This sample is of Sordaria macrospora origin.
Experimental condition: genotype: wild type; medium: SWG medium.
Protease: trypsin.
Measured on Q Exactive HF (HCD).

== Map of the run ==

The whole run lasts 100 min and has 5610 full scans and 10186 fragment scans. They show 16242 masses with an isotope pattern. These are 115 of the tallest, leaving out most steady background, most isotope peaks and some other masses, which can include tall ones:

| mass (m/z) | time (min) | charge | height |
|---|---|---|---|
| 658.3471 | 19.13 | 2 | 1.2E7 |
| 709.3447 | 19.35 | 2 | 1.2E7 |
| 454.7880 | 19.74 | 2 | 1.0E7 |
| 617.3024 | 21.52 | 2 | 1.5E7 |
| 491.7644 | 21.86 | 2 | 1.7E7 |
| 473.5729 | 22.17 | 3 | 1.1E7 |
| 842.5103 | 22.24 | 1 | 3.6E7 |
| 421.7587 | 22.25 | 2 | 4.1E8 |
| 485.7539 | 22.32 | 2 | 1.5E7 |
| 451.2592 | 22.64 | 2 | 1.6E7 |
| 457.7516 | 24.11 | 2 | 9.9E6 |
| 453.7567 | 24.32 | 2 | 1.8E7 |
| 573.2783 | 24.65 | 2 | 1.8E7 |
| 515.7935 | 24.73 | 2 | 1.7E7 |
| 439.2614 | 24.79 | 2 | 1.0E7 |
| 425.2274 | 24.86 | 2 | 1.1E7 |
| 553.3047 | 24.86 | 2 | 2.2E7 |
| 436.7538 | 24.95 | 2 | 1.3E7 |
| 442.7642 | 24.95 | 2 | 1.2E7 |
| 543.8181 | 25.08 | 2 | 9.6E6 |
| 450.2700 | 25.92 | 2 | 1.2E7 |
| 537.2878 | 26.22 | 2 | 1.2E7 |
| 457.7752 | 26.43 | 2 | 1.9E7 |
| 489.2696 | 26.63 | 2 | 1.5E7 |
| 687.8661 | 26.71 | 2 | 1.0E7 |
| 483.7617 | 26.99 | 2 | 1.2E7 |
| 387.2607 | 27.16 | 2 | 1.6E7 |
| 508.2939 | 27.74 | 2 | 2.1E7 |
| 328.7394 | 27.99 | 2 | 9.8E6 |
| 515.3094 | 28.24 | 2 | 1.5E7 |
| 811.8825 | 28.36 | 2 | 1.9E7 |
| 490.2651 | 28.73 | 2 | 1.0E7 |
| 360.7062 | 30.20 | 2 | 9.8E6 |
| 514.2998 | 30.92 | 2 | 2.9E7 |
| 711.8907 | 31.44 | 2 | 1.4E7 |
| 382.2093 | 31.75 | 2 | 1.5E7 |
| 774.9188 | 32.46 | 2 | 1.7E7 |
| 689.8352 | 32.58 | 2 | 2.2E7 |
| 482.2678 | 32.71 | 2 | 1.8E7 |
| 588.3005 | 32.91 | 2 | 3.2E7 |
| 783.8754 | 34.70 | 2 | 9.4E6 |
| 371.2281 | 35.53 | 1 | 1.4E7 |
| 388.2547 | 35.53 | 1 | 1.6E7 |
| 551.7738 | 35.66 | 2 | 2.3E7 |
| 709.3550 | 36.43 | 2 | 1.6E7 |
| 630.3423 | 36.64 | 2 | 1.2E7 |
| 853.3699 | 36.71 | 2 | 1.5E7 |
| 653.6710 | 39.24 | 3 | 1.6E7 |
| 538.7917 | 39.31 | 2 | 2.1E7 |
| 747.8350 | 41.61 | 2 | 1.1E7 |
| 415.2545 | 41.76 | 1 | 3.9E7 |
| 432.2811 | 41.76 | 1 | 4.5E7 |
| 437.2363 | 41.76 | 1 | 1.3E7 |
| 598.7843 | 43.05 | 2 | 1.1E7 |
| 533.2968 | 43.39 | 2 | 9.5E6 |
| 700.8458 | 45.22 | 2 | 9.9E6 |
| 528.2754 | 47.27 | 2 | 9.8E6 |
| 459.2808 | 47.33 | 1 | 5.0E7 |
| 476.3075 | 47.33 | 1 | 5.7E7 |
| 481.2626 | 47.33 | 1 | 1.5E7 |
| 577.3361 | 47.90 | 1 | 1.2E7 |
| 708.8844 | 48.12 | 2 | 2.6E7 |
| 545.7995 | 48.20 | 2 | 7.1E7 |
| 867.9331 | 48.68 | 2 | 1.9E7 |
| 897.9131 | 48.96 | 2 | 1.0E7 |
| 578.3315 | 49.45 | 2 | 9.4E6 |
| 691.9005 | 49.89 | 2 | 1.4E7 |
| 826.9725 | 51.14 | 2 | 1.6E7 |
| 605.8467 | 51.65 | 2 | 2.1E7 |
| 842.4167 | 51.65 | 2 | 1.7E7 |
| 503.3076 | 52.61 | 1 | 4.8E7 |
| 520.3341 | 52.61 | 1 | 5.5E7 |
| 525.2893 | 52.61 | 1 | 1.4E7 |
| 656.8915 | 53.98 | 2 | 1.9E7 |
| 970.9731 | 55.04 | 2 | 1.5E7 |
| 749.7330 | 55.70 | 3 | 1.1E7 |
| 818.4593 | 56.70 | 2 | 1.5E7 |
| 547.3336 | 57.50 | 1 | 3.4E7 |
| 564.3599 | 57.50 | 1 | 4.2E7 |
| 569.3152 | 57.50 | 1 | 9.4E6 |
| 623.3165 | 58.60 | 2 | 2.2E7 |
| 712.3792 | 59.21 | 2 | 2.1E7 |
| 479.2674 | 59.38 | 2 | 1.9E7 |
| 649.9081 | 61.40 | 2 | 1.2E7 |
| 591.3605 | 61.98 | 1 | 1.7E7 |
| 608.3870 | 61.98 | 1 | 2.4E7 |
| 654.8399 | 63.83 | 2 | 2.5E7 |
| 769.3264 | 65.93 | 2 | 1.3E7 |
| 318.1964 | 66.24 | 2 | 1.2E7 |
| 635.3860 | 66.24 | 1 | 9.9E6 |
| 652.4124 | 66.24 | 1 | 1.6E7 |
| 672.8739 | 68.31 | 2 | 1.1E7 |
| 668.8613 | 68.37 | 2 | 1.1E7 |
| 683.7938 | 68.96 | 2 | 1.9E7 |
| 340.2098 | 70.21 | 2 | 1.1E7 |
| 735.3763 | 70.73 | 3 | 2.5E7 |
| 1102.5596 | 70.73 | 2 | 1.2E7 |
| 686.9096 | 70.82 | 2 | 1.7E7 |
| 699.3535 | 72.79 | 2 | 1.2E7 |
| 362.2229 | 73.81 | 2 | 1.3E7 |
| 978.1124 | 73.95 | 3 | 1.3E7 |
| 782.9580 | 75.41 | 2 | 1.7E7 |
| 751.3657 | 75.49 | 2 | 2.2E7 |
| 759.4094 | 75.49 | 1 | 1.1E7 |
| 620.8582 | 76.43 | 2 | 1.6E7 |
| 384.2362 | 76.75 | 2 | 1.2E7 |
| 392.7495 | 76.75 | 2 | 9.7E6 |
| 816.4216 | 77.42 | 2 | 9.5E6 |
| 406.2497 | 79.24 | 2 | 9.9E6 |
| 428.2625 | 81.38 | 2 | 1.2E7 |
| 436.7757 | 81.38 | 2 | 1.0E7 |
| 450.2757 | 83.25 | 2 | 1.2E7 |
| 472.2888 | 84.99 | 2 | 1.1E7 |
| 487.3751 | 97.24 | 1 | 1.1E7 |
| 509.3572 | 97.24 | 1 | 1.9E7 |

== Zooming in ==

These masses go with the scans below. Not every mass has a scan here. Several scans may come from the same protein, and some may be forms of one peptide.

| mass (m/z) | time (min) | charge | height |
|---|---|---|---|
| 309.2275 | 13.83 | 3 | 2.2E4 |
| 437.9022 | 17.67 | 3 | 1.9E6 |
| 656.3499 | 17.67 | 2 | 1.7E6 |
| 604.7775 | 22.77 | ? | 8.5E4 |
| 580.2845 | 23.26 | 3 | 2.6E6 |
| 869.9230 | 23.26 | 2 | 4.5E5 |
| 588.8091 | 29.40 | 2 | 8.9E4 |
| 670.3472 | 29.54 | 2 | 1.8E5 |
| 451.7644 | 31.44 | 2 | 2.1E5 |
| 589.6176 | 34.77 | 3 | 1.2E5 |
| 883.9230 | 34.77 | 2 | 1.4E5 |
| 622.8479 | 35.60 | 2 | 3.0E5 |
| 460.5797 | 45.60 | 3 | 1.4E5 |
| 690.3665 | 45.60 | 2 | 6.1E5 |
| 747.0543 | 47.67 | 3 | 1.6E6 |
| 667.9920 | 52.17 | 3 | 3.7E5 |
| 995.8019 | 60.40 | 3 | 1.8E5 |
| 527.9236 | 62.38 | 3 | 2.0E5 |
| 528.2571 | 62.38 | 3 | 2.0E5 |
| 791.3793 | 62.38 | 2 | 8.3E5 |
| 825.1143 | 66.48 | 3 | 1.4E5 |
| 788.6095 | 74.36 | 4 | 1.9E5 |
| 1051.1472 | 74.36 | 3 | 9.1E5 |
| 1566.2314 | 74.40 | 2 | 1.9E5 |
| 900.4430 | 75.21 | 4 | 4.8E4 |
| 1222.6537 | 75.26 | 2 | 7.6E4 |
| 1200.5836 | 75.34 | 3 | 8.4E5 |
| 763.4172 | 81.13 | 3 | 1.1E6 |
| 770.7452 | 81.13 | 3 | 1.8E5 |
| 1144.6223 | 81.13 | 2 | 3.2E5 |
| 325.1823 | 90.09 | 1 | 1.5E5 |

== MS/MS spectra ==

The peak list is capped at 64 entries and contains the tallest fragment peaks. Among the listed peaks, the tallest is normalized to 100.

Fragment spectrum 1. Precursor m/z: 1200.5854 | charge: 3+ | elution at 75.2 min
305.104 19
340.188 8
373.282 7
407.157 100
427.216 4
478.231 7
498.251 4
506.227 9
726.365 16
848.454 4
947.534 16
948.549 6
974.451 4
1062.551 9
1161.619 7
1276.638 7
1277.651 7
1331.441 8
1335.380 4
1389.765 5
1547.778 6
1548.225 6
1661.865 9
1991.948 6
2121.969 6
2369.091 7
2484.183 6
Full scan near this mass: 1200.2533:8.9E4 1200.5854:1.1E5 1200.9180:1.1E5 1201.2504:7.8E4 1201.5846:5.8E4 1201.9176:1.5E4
Interpretation: DQYVPEISALDFTQNSESGQLDVDTETKDLLK with an M+1 precursor, 0.65; or DQYVPEISALDFTQN[Deamidated]SESGQLDVDTETKDLLK, 0.20; or something else, 0.15
Protein: 40S ribosomal protein S17 (SMACR_07374, A0A8S8ZJZ2)
Identified fragments (best match): y3 = 373.282, y8 = 947.534, y9 = 1062.551, y10 = 1161.619, y11 = 1276.638, y12 = 1389.765, y15 = 1661.865, y18 = 1991.948, b3 = 407.157, b4 = 506.227, a4 = 478.231, internal PEI = 340.188, internal PEIS = 427.216, internal PEISA = 498.251, y11 M+1 = 1277.651

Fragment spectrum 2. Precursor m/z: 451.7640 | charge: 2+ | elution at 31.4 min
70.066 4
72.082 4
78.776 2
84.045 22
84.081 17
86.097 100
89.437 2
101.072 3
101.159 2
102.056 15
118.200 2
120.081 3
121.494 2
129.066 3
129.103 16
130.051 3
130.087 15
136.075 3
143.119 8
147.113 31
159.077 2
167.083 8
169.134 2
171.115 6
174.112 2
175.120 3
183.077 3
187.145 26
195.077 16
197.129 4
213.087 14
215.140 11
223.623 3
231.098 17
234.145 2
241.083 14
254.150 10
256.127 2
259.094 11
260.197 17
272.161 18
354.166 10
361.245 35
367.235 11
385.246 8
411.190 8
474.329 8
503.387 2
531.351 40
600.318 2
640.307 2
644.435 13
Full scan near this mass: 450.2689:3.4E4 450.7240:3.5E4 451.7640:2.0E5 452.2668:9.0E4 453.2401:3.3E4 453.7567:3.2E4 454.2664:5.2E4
Interpretation: EELGITLK, 0.99
Protein: Cytochrome c oxidase subunit 6, mitochondrial (SMACR_06640, A0A8S8ZNE6)
Identified fragments: y1 = 147.113, y2 = 260.197, y3 = 361.245, y4 = 474.329, y5 = 531.351, y6 = 644.435, b2 = 259.094, y1-18 = 129.103, y1-17 = 130.087, b2-18 = 241.083, b3-18 = 354.166, b4-18 = 411.190, a1 = 102.056, a2 = 231.098, internal LG-28 = 143.119, internal LG = 171.115, internal IT-28 = 187.145, internal IT-18 = 197.129, internal IT = 215.140, internal GIT-18 = 254.150, internal GIT = 272.161, internal LGIT = 385.246, Imm-E-18 = 84.045, Imm-K-17 = 84.081, Imm-L/I = 86.097

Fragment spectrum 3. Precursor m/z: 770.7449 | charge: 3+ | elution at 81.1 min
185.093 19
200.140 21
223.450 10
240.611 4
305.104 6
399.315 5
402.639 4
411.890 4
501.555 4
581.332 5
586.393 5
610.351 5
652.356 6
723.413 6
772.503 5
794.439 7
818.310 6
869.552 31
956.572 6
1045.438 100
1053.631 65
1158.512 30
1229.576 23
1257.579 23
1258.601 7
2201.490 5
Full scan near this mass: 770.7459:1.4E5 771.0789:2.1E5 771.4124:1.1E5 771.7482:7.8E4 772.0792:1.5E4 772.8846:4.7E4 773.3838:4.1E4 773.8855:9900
Interpretation: NLNNAFAYDLVPSPSVLAAALK with a sodium ion in place of a proton (+21.982 Da); the site is not settled, 0.40; or something else, 0.60
Protein: Cytochrome c oxidase subunit 6, mitochondrial (SMACR_06640, A0A8S8ZNE6), if the peptide is right
Identified fragments: y6 = 586.393, y8 = 772.503, y9 = 869.552, y10 = 956.572, y11 = 1053.631, b9 = 1045.438, b10 = 1158.512, b11 = 1257.579, a2 = 200.140, internal PS = 185.093, internal PSPSVL = 581.332

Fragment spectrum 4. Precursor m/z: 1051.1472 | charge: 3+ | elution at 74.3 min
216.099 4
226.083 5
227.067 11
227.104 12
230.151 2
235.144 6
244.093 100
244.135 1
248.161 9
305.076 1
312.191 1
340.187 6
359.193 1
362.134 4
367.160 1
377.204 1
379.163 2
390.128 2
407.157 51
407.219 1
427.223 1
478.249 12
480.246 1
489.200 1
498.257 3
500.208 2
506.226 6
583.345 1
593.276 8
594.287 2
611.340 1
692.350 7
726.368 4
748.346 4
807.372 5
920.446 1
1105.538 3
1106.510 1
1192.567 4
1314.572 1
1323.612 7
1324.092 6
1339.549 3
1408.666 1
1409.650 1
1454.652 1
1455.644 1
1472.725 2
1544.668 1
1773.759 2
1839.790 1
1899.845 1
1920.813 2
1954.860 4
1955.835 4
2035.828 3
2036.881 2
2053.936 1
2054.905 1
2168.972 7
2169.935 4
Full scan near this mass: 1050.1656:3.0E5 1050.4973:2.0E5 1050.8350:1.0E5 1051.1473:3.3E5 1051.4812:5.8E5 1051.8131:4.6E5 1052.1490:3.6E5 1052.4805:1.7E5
Interpretation: DQYVPEISALDFTQNSESGQLDVDTETK, carrying a sodium ion in place of a proton (+21.982 Da) at an undetermined site, 0.90
Protein: 40S ribosomal protein S17 (SMACR_07374, A0A8S8ZJZ2)
Identified fragments: y2 = 248.161, y3 = 377.204, y4 = 478.249, y5 = 593.276, y6 = 692.350, y7 = 807.372, y8 = 920.446, y10 = 1105.538, y11 = 1192.567, y14 = 1544.668, y16 = 1773.759, y17 = 1920.813, y24^2 = 1323.612, y26^2 = 1454.652, b2 = 244.093, b3 = 407.157, b4 = 506.226, y2-18 = 230.151, y3-18 = 359.193, b2-18 = 226.083, b2-17 = 227.067, b3-17 = 390.128, b4-17 = 489.200, a2 = 216.099, a3 = 379.163, internal PE = 227.104, internal PEI = 340.187, internal PEISA = 498.257, internal PEISAL = 611.340

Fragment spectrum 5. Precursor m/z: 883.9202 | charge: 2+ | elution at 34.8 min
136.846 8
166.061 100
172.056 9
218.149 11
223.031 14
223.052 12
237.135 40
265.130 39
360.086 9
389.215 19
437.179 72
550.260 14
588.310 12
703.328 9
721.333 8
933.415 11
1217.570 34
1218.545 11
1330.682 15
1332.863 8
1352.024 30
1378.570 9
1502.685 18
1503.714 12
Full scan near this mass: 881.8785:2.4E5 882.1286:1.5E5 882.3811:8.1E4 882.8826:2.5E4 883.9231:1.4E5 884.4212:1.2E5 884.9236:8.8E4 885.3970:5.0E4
Interpretation: [Formyl]-HVGDLGNLETDAQGNAK, 0.85; or something else, 0.15
Protein: Superoxide dismutase [Cu-Zn] (SMACR_05035, A0A8S9A5J0)
Identified fragments: y2 = 218.149, y4 = 389.215, y6 = 588.310, y7 = 703.328, y9 = 933.415, y12 = 1217.570, y13 = 1330.682, y15 = 1502.685, b1 = 166.061, b2 = 265.130, b4 = 437.179, b5 = 550.260, b7 = 721.333, a2 = 237.135

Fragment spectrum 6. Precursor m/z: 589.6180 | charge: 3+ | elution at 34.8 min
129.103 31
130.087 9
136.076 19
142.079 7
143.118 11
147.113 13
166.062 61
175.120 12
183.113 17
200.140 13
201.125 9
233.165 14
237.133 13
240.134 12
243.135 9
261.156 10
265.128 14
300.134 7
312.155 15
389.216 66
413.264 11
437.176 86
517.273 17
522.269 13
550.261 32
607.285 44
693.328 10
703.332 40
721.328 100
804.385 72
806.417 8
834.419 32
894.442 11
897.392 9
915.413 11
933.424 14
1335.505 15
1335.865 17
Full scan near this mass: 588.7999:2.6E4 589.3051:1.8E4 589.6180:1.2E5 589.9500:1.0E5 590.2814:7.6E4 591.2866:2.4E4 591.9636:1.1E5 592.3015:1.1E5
The same neutral mass as scan 5, at another charge and at about the same time. The peaks in common include that scan's b1, b2, b4, b5, b7, y4, y7 and y9.
Interpretation: [Formyl]-HVGDLGNLETDAQGNAK, 0.85; or something else, 0.15
Protein: Superoxide dismutase [Cu-Zn] (SMACR_05035, A0A8S9A5J0)
Identified fragments: y1 = 147.113, y4 = 389.216, y5 = 517.273, y7 = 703.332, y8 = 804.385, y9 = 933.424, b1 = 166.062, b2 = 265.128, b4 = 437.176, b5 = 550.261, b6 = 607.285, b7 = 721.328, b8 = 834.419, y1-18 = 129.103, y1-17 = 130.087, y2-18 = 200.140, y2-17 = 201.125, y9-18 = 915.413, a2 = 237.133, a5 = 522.269, a7 = 693.328, a8 = 806.417, internal LE = 243.135

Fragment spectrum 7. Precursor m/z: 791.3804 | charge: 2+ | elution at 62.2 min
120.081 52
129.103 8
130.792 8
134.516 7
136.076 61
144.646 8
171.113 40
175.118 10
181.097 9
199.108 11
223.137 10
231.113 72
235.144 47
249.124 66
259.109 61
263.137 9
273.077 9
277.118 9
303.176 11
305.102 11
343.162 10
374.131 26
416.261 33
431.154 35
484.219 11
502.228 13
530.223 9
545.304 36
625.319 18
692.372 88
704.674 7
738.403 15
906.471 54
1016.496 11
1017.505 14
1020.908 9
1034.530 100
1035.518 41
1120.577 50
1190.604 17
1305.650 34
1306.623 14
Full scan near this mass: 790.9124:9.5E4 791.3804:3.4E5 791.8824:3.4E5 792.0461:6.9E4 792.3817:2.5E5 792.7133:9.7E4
Interpretation: EFDGVQDVFELQR, 0.99
Protein: Cytochrome c oxidase subunit 6, mitochondrial (SMACR_06640, A0A8S8ZNE6)
Identified fragments: y1 = 175.118, y2 = 303.176, y3 = 416.261, y4 = 545.304, y5 = 692.372, y7 = 906.471, y8 = 1034.530, y10 = 1190.604, y11 = 1305.650, b2 = 277.118, y8-17 = 1017.505, b2-18 = 259.109, b3-18 = 374.131, b4-18 = 431.154, b5-18 = 530.223, a2 = 249.124, internal VQD = 343.162, Imm-F = 120.081

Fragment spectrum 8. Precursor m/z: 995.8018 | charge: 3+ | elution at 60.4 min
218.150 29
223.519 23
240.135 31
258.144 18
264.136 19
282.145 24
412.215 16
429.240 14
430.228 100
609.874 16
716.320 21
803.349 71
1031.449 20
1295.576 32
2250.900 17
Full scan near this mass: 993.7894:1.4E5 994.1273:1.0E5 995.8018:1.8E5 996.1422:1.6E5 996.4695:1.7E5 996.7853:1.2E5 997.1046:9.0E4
Interpretation: GTVIFEQESESAPTTITYDISGNDPN[Deamidated]AK, 0.85; or something else, 0.15
Protein: Superoxide dismutase [Cu-Zn] (SMACR_05035, A0A8S9A5J0)
Identified fragments: y2 = 218.150, y4 = 430.228, y7 = 716.320, y8 = 803.349, y10 = 1031.449, y12 = 1295.576, b3 = 258.144, y4-18 = 412.215, b3-18 = 240.135

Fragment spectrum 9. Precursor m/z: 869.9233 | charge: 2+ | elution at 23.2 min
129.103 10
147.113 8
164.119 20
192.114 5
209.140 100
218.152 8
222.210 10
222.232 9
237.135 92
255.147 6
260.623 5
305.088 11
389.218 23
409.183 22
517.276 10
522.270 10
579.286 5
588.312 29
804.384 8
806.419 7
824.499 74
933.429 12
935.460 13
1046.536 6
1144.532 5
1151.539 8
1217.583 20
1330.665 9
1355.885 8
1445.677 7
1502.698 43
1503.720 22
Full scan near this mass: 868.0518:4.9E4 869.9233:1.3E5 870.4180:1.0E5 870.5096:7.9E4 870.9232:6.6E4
Compared with scan 5, the neutral mass is about 27.99 Da lighter. Recurring here: scan 5's y2, y4, y6, y9, y12, y13 and y15. Moved by the same mass: scan 5's b2 to 237.135, b4 to 409.183, b5 to 522.270.
Interpretation: HVGDLGNLETDAQGNAK, 0.99
Protein: Superoxide dismutase [Cu-Zn] (SMACR_05035, A0A8S9A5J0)
Identified fragments: y1 = 147.113, y2 = 218.152, y4 = 389.218, y5 = 517.276, y6 = 588.312, y8 = 804.384, y9 = 933.429, y12 = 1217.583, y13 = 1330.665, y14 = 1445.677, y15 = 1502.698, b2 = 237.135, b4 = 409.183, b5 = 522.270, b6 = 579.286, b8 = 806.419, b9 = 935.460, b11 = 1151.539, y1-18 = 129.103, a2 = 209.140

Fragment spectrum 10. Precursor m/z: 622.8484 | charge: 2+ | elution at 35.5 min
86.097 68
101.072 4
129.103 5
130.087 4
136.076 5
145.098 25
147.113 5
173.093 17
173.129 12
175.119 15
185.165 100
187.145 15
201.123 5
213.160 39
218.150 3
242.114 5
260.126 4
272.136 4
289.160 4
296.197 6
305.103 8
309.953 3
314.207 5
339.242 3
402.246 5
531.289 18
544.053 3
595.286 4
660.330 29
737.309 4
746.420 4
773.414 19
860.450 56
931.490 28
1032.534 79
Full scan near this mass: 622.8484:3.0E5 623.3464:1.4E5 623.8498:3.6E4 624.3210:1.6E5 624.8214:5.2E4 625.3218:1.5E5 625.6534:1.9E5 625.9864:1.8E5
Interpretation: LVTASLEELNR, 0.99
Protein: Small ribosomal subunit protein uS8m (SMACR_00498, A0A8S9A391)
Identified fragments: y1 = 175.119, y2 = 289.160, y3 = 402.246, y4 = 531.289, y5 = 660.330, y6 = 773.414, y7 = 860.450, y8 = 931.490, y9 = 1032.534, b2 = 213.160, b3 = 314.207, y2-17 = 272.136, b3-18 = 296.197, a2 = 185.165, internal TA-28 = 145.098, internal TA = 173.093, internal VT-28 = 173.129, internal VT = 201.123, internal TAS-18 = 242.114, internal TAS = 260.126, Imm-L/I = 86.097

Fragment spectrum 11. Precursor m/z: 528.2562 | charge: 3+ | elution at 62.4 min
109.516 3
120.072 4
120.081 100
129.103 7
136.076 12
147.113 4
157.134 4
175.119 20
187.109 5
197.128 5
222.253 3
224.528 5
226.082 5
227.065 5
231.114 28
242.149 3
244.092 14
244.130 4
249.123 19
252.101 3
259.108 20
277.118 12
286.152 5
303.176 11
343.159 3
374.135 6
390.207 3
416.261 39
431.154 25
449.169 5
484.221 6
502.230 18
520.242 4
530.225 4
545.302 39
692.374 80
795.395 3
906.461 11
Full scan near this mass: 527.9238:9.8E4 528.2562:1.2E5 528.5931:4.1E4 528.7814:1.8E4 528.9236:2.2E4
Interpretation: EFDGVQDVFELQR with an M+1 precursor, 0.95
Protein: Cytochrome c oxidase subunit 6, mitochondrial (SMACR_06640, A0A8S8ZNE6)
Identified fragments: y1 = 175.119, y2 = 303.176, y3 = 416.261, y4 = 545.302, y5 = 692.374, y7 = 906.461, b2 = 277.118, b4 = 449.169, y2-17 = 286.152, b2-18 = 259.108, b3-18 = 374.135, b4-18 = 431.154, b5-18 = 530.225, a2 = 249.123, internal LQ = 242.149, internal QD = 244.092, internal VQD = 343.159, Imm-F = 120.081

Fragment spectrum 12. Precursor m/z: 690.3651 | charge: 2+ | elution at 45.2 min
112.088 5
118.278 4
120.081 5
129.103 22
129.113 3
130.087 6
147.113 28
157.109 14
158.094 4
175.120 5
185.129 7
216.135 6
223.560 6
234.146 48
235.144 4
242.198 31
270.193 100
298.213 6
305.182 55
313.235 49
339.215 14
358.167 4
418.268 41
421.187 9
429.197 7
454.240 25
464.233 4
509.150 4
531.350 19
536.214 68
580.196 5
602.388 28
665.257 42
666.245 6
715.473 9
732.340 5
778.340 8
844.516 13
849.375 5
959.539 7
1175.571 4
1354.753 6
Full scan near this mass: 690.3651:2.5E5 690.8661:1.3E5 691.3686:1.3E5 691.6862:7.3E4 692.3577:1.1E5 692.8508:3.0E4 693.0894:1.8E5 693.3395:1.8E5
Interpretation: RIC[Trioxidation]DEIAIIASK, 0.90
Protein: 40S ribosomal protein S17 (SMACR_07374, A0A8S8ZJZ2)
Identified fragments: y1 = 147.113, y2 = 234.146, y3 = 305.182, y4 = 418.268, y5 = 531.350, y6 = 602.388, y7 = 715.473, y8 = 844.516, y9 = 959.539, b2 = 270.193, b3 = 421.187, b4 = 536.214, b5 = 665.257, b6 = 778.340, b7 = 849.375, y1-18 = 129.103, y1-17 = 130.087, y2-18 = 216.135, a1 = 129.113, a2 = 242.198, internal IA = 185.129, internal IAI = 298.213, internal DEIA = 429.197, Imm-R-17 = 112.088

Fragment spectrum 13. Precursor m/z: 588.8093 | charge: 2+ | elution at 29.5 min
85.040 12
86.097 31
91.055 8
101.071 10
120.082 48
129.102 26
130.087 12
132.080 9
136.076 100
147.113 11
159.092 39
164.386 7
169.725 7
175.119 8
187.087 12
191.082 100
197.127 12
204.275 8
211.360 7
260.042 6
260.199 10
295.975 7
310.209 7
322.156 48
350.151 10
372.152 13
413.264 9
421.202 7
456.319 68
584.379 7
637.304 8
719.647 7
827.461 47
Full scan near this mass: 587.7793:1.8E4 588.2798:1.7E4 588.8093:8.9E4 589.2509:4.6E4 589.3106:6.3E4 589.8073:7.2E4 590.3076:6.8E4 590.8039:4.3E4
Interpretation: YWNEQPVLK, 0.99
Protein: Small ribosomal subunit protein uS8m (SMACR_00498, A0A8S9A391)
Identified fragments: y1 = 147.113, y2 = 260.199, y4 = 456.319, y5 = 584.379, y7 = 827.461, b2 = 350.151, y1-18 = 129.102, y1-17 = 130.087, a2 = 322.156, internal PV = 197.127, internal NEQ = 372.152, Imm-L/I = 86.097, Imm-Q = 101.071, Imm-Y = 136.076, Imm-W = 159.092

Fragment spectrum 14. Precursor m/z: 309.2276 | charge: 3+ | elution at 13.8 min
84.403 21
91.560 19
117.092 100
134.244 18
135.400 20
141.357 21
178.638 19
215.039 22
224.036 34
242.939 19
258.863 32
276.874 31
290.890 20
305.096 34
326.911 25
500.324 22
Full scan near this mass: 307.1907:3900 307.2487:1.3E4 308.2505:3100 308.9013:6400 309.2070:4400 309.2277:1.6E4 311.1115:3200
Interpretation: no reliable match

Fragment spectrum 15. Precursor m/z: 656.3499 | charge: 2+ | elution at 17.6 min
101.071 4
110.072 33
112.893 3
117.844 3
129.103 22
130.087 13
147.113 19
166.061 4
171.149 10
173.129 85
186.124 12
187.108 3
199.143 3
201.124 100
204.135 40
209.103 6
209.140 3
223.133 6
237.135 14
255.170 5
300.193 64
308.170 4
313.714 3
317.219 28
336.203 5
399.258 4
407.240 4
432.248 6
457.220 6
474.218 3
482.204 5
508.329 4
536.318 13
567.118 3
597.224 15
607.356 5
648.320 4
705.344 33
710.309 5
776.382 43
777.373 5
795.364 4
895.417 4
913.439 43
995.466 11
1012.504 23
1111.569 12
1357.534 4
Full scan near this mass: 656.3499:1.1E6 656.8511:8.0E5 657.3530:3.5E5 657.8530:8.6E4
Interpretation: TVVVHAGTDDLGK, 0.99
Protein: Superoxide dismutase [Cu-Zn] (SMACR_05035, A0A8S9A5J0)
Identified fragments: y1 = 147.113, y2 = 204.135, y3 = 317.219, y4 = 432.248, y6 = 648.320, y7 = 705.344, y8 = 776.382, y9 = 913.439, y9^2 = 457.220, y10 = 1012.504, y11 = 1111.569, b2 = 201.124, b3 = 300.193, b4 = 399.258, b5 = 536.318, b6 = 607.356, b10 = 995.466, y1-18 = 129.103, y1-17 = 130.087, y2-18 = 186.124, y2-17 = 187.108, y9-18 = 895.417, a2 = 173.129, internal VV-28 = 171.149, internal VV = 199.143, internal HA = 209.103, internal VH-28 = 209.140, internal VH = 237.135, internal VHA = 308.170, internal VVH = 336.203, internal VVHA = 407.240, Imm-H = 110.072

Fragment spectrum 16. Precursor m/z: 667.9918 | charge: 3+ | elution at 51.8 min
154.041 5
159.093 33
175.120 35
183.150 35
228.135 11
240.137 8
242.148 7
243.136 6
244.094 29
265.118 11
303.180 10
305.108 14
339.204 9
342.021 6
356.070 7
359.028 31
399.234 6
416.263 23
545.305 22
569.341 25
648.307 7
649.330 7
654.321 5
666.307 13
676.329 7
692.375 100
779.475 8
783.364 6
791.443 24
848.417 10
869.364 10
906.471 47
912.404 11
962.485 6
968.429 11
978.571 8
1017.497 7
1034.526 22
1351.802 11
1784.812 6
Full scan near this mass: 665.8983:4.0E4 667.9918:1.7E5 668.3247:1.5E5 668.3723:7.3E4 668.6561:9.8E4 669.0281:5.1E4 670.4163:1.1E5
Compared with scan 7, this peptide measures about 420.21 Da heavier. Recurring here: that scan's y1, y2, y3, y4, y5, y7 and y8.
Interpretation: YEKEFDGVQDVFELQR, 0.99
Protein: Cytochrome c oxidase subunit 6, mitochondrial (SMACR_06640, A0A8S8ZNE6)
Identified fragments: y1 = 175.120, y2 = 303.180, y3 = 416.263, y4 = 545.305, y5 = 692.375, y6 = 791.443, y7 = 906.471, y8 = 1034.526, b7 = 869.364, y3-17 = 399.234, y8-17 = 1017.497, a2 = 265.118, internal VQ = 228.135, internal LQ = 242.148, internal EL = 243.136, internal QD = 244.094

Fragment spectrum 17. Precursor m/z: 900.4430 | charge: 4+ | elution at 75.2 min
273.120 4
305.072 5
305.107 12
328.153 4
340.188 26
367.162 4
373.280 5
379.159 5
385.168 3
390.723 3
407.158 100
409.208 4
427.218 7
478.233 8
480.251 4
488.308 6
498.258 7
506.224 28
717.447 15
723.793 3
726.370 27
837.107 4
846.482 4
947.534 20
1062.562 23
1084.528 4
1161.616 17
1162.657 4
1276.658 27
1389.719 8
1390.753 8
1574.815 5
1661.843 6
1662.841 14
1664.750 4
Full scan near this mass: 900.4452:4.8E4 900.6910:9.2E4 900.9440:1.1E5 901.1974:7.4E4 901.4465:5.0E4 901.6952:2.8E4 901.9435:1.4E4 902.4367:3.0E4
Interpretation: DQYVPEISALDFTQNSESGQLDVDTETKDLLK, 0.90
Protein: 40S ribosomal protein S17 (SMACR_07374, A0A8S8ZJZ2)
Identified fragments: y3 = 373.280, y4 = 488.308, y6 = 717.447, y7 = 846.482, y8 = 947.534, y9 = 1062.562, y10 = 1161.616, y11 = 1276.658, y12 = 1389.719, y14 = 1574.815, y15 = 1661.843, b3 = 407.158, b4 = 506.224, a3 = 379.159, internal SGQ = 273.120, internal PEIS = 427.218

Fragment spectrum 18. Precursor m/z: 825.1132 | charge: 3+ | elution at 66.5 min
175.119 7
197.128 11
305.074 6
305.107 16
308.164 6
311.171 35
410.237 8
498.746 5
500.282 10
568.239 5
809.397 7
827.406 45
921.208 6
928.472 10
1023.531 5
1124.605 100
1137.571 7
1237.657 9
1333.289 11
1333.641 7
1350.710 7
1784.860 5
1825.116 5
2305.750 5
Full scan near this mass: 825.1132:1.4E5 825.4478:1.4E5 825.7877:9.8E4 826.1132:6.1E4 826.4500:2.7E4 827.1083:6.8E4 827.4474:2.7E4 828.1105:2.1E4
Interpretation: [Carbamidomethyl]-HLGFDSIPVNVIPVTQAQPVER, 0.20; or H[Carbamidomethyl]LGFDSIPVNVIPVTQAQPVER, 0.15; or HLGFD[Carbamidomethyl]SIPVNVIPVTQAQPVER, 0.05; or something else, 0.60
Positional isomers that this scan does not fully resolve.
Protein: 40S ribosomal protein S17 (SMACR_07374, A0A8S8ZJZ2), if the peptide is right
Identified fragments (best match): y1 = 175.119, y4 = 500.282, y10 = 1124.605, b7 = 827.406, b9 = 1023.531, b10 = 1137.571, b7-18 = 809.397, internal PV = 197.128, internal PVN = 311.171

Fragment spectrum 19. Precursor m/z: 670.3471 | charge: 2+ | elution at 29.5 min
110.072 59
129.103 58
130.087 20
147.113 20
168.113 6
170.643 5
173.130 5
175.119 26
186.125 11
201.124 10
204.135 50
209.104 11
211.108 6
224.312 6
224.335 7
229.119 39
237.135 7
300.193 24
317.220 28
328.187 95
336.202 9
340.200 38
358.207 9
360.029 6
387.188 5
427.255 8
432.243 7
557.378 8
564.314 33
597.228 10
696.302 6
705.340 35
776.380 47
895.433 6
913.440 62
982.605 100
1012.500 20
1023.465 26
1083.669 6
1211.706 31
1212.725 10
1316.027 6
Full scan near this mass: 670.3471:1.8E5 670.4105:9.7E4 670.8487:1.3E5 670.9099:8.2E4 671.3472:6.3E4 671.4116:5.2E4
Compared with scan 15, this peptide measures about 27.99 Da heavier. Recurring here: scan 15's y1, y2, y3, y4, y7, y8, y9 and y10. Moved by the same mass: that scan's b2 to 229.119, b3 to 328.187, b4 to 427.255, b5 to 564.314, b10 to 1023.465.
Interpretation: [Formyl]-TVVVHAGTDDLGK, 0.90
Protein: Superoxide dismutase [Cu-Zn] (SMACR_05035, A0A8S9A5J0)
Identified fragments: y1 = 147.113, y2 = 204.135, y3 = 317.220, y4 = 432.243, y7 = 705.340, y8 = 776.380, y9 = 913.440, y10 = 1012.500, b2 = 229.119, b3 = 328.187, b4 = 427.255, b5 = 564.314, b10 = 1023.465, y1-18 = 129.103, y1-17 = 130.087, y2-18 = 186.125, y9-18 = 895.433, b2-18 = 211.108, a2 = 201.124, a3 = 300.193, internal HA = 209.104, internal VH = 237.135, internal VVH = 336.202, Imm-H = 110.072

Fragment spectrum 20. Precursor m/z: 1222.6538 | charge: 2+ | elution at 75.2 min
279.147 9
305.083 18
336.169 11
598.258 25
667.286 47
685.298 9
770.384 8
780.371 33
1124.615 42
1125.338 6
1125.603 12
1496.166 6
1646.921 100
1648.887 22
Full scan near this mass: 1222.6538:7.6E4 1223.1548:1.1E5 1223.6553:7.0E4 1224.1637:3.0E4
Interpretation: [Formyl]-HLGFDSIPVNVIPVTQAQPVER, 0.40; or something else, 0.60
Protein: 40S ribosomal protein S17 (SMACR_07374, A0A8S8ZJZ2), if the peptide is right
Identified fragments: y10 = 1124.615, y15 = 1646.921, b2 = 279.147, b3 = 336.169, b6 = 685.298, b6-18 = 667.286, b7-18 = 780.371

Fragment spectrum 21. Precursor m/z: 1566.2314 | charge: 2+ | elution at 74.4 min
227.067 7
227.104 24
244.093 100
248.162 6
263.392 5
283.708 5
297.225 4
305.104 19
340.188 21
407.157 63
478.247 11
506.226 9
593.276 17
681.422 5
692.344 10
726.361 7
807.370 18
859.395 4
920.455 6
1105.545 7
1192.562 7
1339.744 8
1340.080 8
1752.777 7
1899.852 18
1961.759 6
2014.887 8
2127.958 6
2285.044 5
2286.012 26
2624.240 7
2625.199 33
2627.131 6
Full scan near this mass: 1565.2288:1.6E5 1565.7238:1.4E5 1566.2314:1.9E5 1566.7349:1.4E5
Interpretation: DQYVPEISALDFTQN[Deamidated]SESGQLDVDTETK with an M+1 precursor, 0.70; or DQYVPEISALDFTQ[Deamidated]NSESGQLDVDTETK with an M+1 precursor, 0.20
Protein: 40S ribosomal protein S17 (SMACR_07374, A0A8S8ZJZ2)
Identified fragments (best match): y2 = 248.162, y4 = 478.247, y5 = 593.276, y6 = 692.344, y7 = 807.370, y8 = 920.455, y10 = 1105.545, y11 = 1192.562, y16 = 1752.777, y17 = 1899.852, y18 = 2014.887, y19 = 2127.958, y21 = 2286.012, y24 = 2625.199, b2 = 244.093, b3 = 407.157, b4 = 506.226, b2-17 = 227.067, internal PE = 227.104, internal PEI = 340.188

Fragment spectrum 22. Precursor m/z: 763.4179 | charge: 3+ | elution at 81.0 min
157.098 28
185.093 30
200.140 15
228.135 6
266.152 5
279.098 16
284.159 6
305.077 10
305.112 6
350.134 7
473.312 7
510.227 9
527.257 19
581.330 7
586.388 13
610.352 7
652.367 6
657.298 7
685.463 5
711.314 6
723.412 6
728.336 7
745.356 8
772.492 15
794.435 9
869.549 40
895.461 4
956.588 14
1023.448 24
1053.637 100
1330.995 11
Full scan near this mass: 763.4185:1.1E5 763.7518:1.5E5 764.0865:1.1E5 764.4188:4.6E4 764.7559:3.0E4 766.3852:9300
Interpretation: NLNNAFAYDLVPSPSVLAAALK, 0.99
Protein: Cytochrome c oxidase subunit 6, mitochondrial (SMACR_06640, A0A8S8ZNE6)
Identified fragments: y5 = 473.312, y6 = 586.388, y7 = 685.463, y8 = 772.492, y9 = 869.549, y10 = 956.588, y11 = 1053.637, b2 = 228.135, b5 = 527.257, b7 = 745.356, b9 = 1023.448, b5-17 = 510.227, b6-17 = 657.298, b7-17 = 728.336, a2 = 200.140, internal PS-28 = 157.098, internal PS = 185.093, internal VPS-18 = 266.152, internal YD = 279.098, internal VPS = 284.159, internal AYD = 350.134, internal PSPSVL = 581.330

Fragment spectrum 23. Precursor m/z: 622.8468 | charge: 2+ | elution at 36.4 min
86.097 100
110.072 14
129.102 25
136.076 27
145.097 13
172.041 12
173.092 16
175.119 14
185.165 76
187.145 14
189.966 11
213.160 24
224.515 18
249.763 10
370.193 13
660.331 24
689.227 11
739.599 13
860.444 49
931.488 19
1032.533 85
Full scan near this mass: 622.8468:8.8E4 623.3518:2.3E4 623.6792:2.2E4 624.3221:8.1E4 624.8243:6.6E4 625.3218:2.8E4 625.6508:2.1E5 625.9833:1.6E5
Same precursor as scan 10. The peaks in common include that scan's b2, y1, y5, y7, y8 and y9.
Interpretation: LVTASLEELNR, 0.99
Protein: Small ribosomal subunit protein uS8m (SMACR_00498, A0A8S9A391)
Identified fragments: y1 = 175.119, y5 = 660.331, y7 = 860.444, y8 = 931.488, y9 = 1032.533, b2 = 213.160, a2 = 185.165, internal TA-28 = 145.097, internal TA = 173.092, Imm-L/I = 86.097

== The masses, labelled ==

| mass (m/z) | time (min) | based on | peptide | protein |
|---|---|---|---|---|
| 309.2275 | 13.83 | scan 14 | unassigned | - |
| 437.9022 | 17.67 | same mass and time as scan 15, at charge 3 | TVVVHAGTDDLGK | Superoxide dismutase [Cu-Zn] (A0A8S9A5J0) |
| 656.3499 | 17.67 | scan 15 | TVVVHAGTDDLGK | Superoxide dismutase [Cu-Zn] (A0A8S9A5J0) |
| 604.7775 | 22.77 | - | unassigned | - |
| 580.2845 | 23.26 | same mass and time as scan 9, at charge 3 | HVGDLGNLETDAQGNAK | Superoxide dismutase [Cu-Zn] (A0A8S9A5J0) |
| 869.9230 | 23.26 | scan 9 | HVGDLGNLETDAQGNAK | Superoxide dismutase [Cu-Zn] (A0A8S9A5J0) |
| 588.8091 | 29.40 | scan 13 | YWNEQPVLK | Small ribosomal subunit protein uS8m (A0A8S9A391) |
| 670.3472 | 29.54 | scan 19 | [Formyl]-TVVVHAGTDDLGK | Superoxide dismutase [Cu-Zn] (A0A8S9A5J0) |
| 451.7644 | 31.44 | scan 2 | EELGITLK | Cytochrome c oxidase subunit 6, mitochondrial (A0A8S8ZNE6) |
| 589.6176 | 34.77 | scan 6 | [Formyl]-HVGDLGNLETDAQGNAK | Superoxide dismutase [Cu-Zn] (A0A8S9A5J0) |
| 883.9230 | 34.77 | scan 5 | [Formyl]-HVGDLGNLETDAQGNAK | Superoxide dismutase [Cu-Zn] (A0A8S9A5J0) |
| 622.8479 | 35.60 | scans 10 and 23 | LVTASLEELNR | Small ribosomal subunit protein uS8m (A0A8S9A391) |
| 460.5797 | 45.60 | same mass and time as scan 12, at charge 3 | RIC[Trioxidation]DEIAIIASK | 40S ribosomal protein S17 (A0A8S8ZJZ2) |
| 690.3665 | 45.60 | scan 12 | RIC[Trioxidation]DEIAIIASK | 40S ribosomal protein S17 (A0A8S8ZJZ2) |
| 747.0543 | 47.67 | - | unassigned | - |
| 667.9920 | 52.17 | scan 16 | YEKEFDGVQDVFELQR | Cytochrome c oxidase subunit 6, mitochondrial (A0A8S8ZNE6) |
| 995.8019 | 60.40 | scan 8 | GTVIFEQESESAPTTITYDISGNDPN[Deamidated]AK | Superoxide dismutase [Cu-Zn] (A0A8S9A5J0) |
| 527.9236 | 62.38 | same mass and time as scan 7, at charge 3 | EFDGVQDVFELQR | Cytochrome c oxidase subunit 6, mitochondrial (A0A8S8ZNE6) |
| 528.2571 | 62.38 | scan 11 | EFDGVQDVFELQR with an M+1 precursor | Cytochrome c oxidase subunit 6, mitochondrial (A0A8S8ZNE6) |
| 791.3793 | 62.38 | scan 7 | EFDGVQDVFELQR | Cytochrome c oxidase subunit 6, mitochondrial (A0A8S8ZNE6) |
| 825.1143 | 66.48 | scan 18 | [Carbamidomethyl]-HLGFDSIPVNVIPVTQAQPVER (only a guess) | 40S ribosomal protein S17 (A0A8S8ZJZ2), if the peptide is right |
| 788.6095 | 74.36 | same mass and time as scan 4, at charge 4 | DQYVPEISALDFTQNSESGQLDVDTETK with a sodium ion in place of a proton (+21.982 Da); the site is not settled | 40S ribosomal protein S17 (A0A8S8ZJZ2) |
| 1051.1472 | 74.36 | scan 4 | DQYVPEISALDFTQNSESGQLDVDTETK, carrying a sodium ion in place of a proton (+21.982 Da) at an undetermined site | 40S ribosomal protein S17 (A0A8S8ZJZ2) |
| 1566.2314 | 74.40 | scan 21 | DQYVPEISALDFTQN[Deamidated]SESGQLDVDTETK with an M+1 precursor (uncertain) | 40S ribosomal protein S17 (A0A8S8ZJZ2) |
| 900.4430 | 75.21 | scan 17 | DQYVPEISALDFTQNSESGQLDVDTETKDLLK | 40S ribosomal protein S17 (A0A8S8ZJZ2) |
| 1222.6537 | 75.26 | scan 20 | [Formyl]-HLGFDSIPVNVIPVTQAQPVER (only a guess) | 40S ribosomal protein S17 (A0A8S8ZJZ2), if the peptide is right |
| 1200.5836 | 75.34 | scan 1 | DQYVPEISALDFTQNSESGQLDVDTETKDLLK with an M+1 precursor (modification uncertain) | 40S ribosomal protein S17 (A0A8S8ZJZ2) |
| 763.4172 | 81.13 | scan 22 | NLNNAFAYDLVPSPSVLAAALK | Cytochrome c oxidase subunit 6, mitochondrial (A0A8S8ZNE6) |
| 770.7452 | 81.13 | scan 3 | NLNNAFAYDLVPSPSVLAAALK with a sodium ion in place of a proton (+21.982 Da) (unlocalised) (only a guess) | Cytochrome c oxidase subunit 6, mitochondrial (A0A8S8ZNE6), if the peptide is right |
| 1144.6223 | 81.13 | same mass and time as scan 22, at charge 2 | NLNNAFAYDLVPSPSVLAAALK | Cytochrome c oxidase subunit 6, mitochondrial (A0A8S8ZNE6) |
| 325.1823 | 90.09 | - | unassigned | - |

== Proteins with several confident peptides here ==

- Scans 1, 4, 12, 17 and 21: 3 peptides of 40S ribosomal protein S17 (SMACR_07374, A0A8S8ZJZ2). These scans cover residues 33-44 and 82-113 of its 147 residues. Scans 18 and 20 may belong here too.
- Scans 2, 7, 11, 16 and 22: 4 peptides of Cytochrome c oxidase subunit 6, mitochondrial (SMACR_06640, A0A8S8ZNE6). These scans cover residues 55-92 and 132-139 of its 148 residues. Scan 3 may belong here too.
- Scans 5, 6, 8, 9, 15 and 19: 3 peptides of Superoxide dismutase [Cu-Zn] (SMACR_05035, A0A8S9A5J0). These scans cover residues 16-43, 81-97 and 117-129 of its 154 residues.
- Scans 10, 13 and 23: 2 peptides of Small ribosomal subunit protein uS8m (SMACR_00498, A0A8S9A391). These scans cover residues 85-93 and 104-114 of its 161 residues.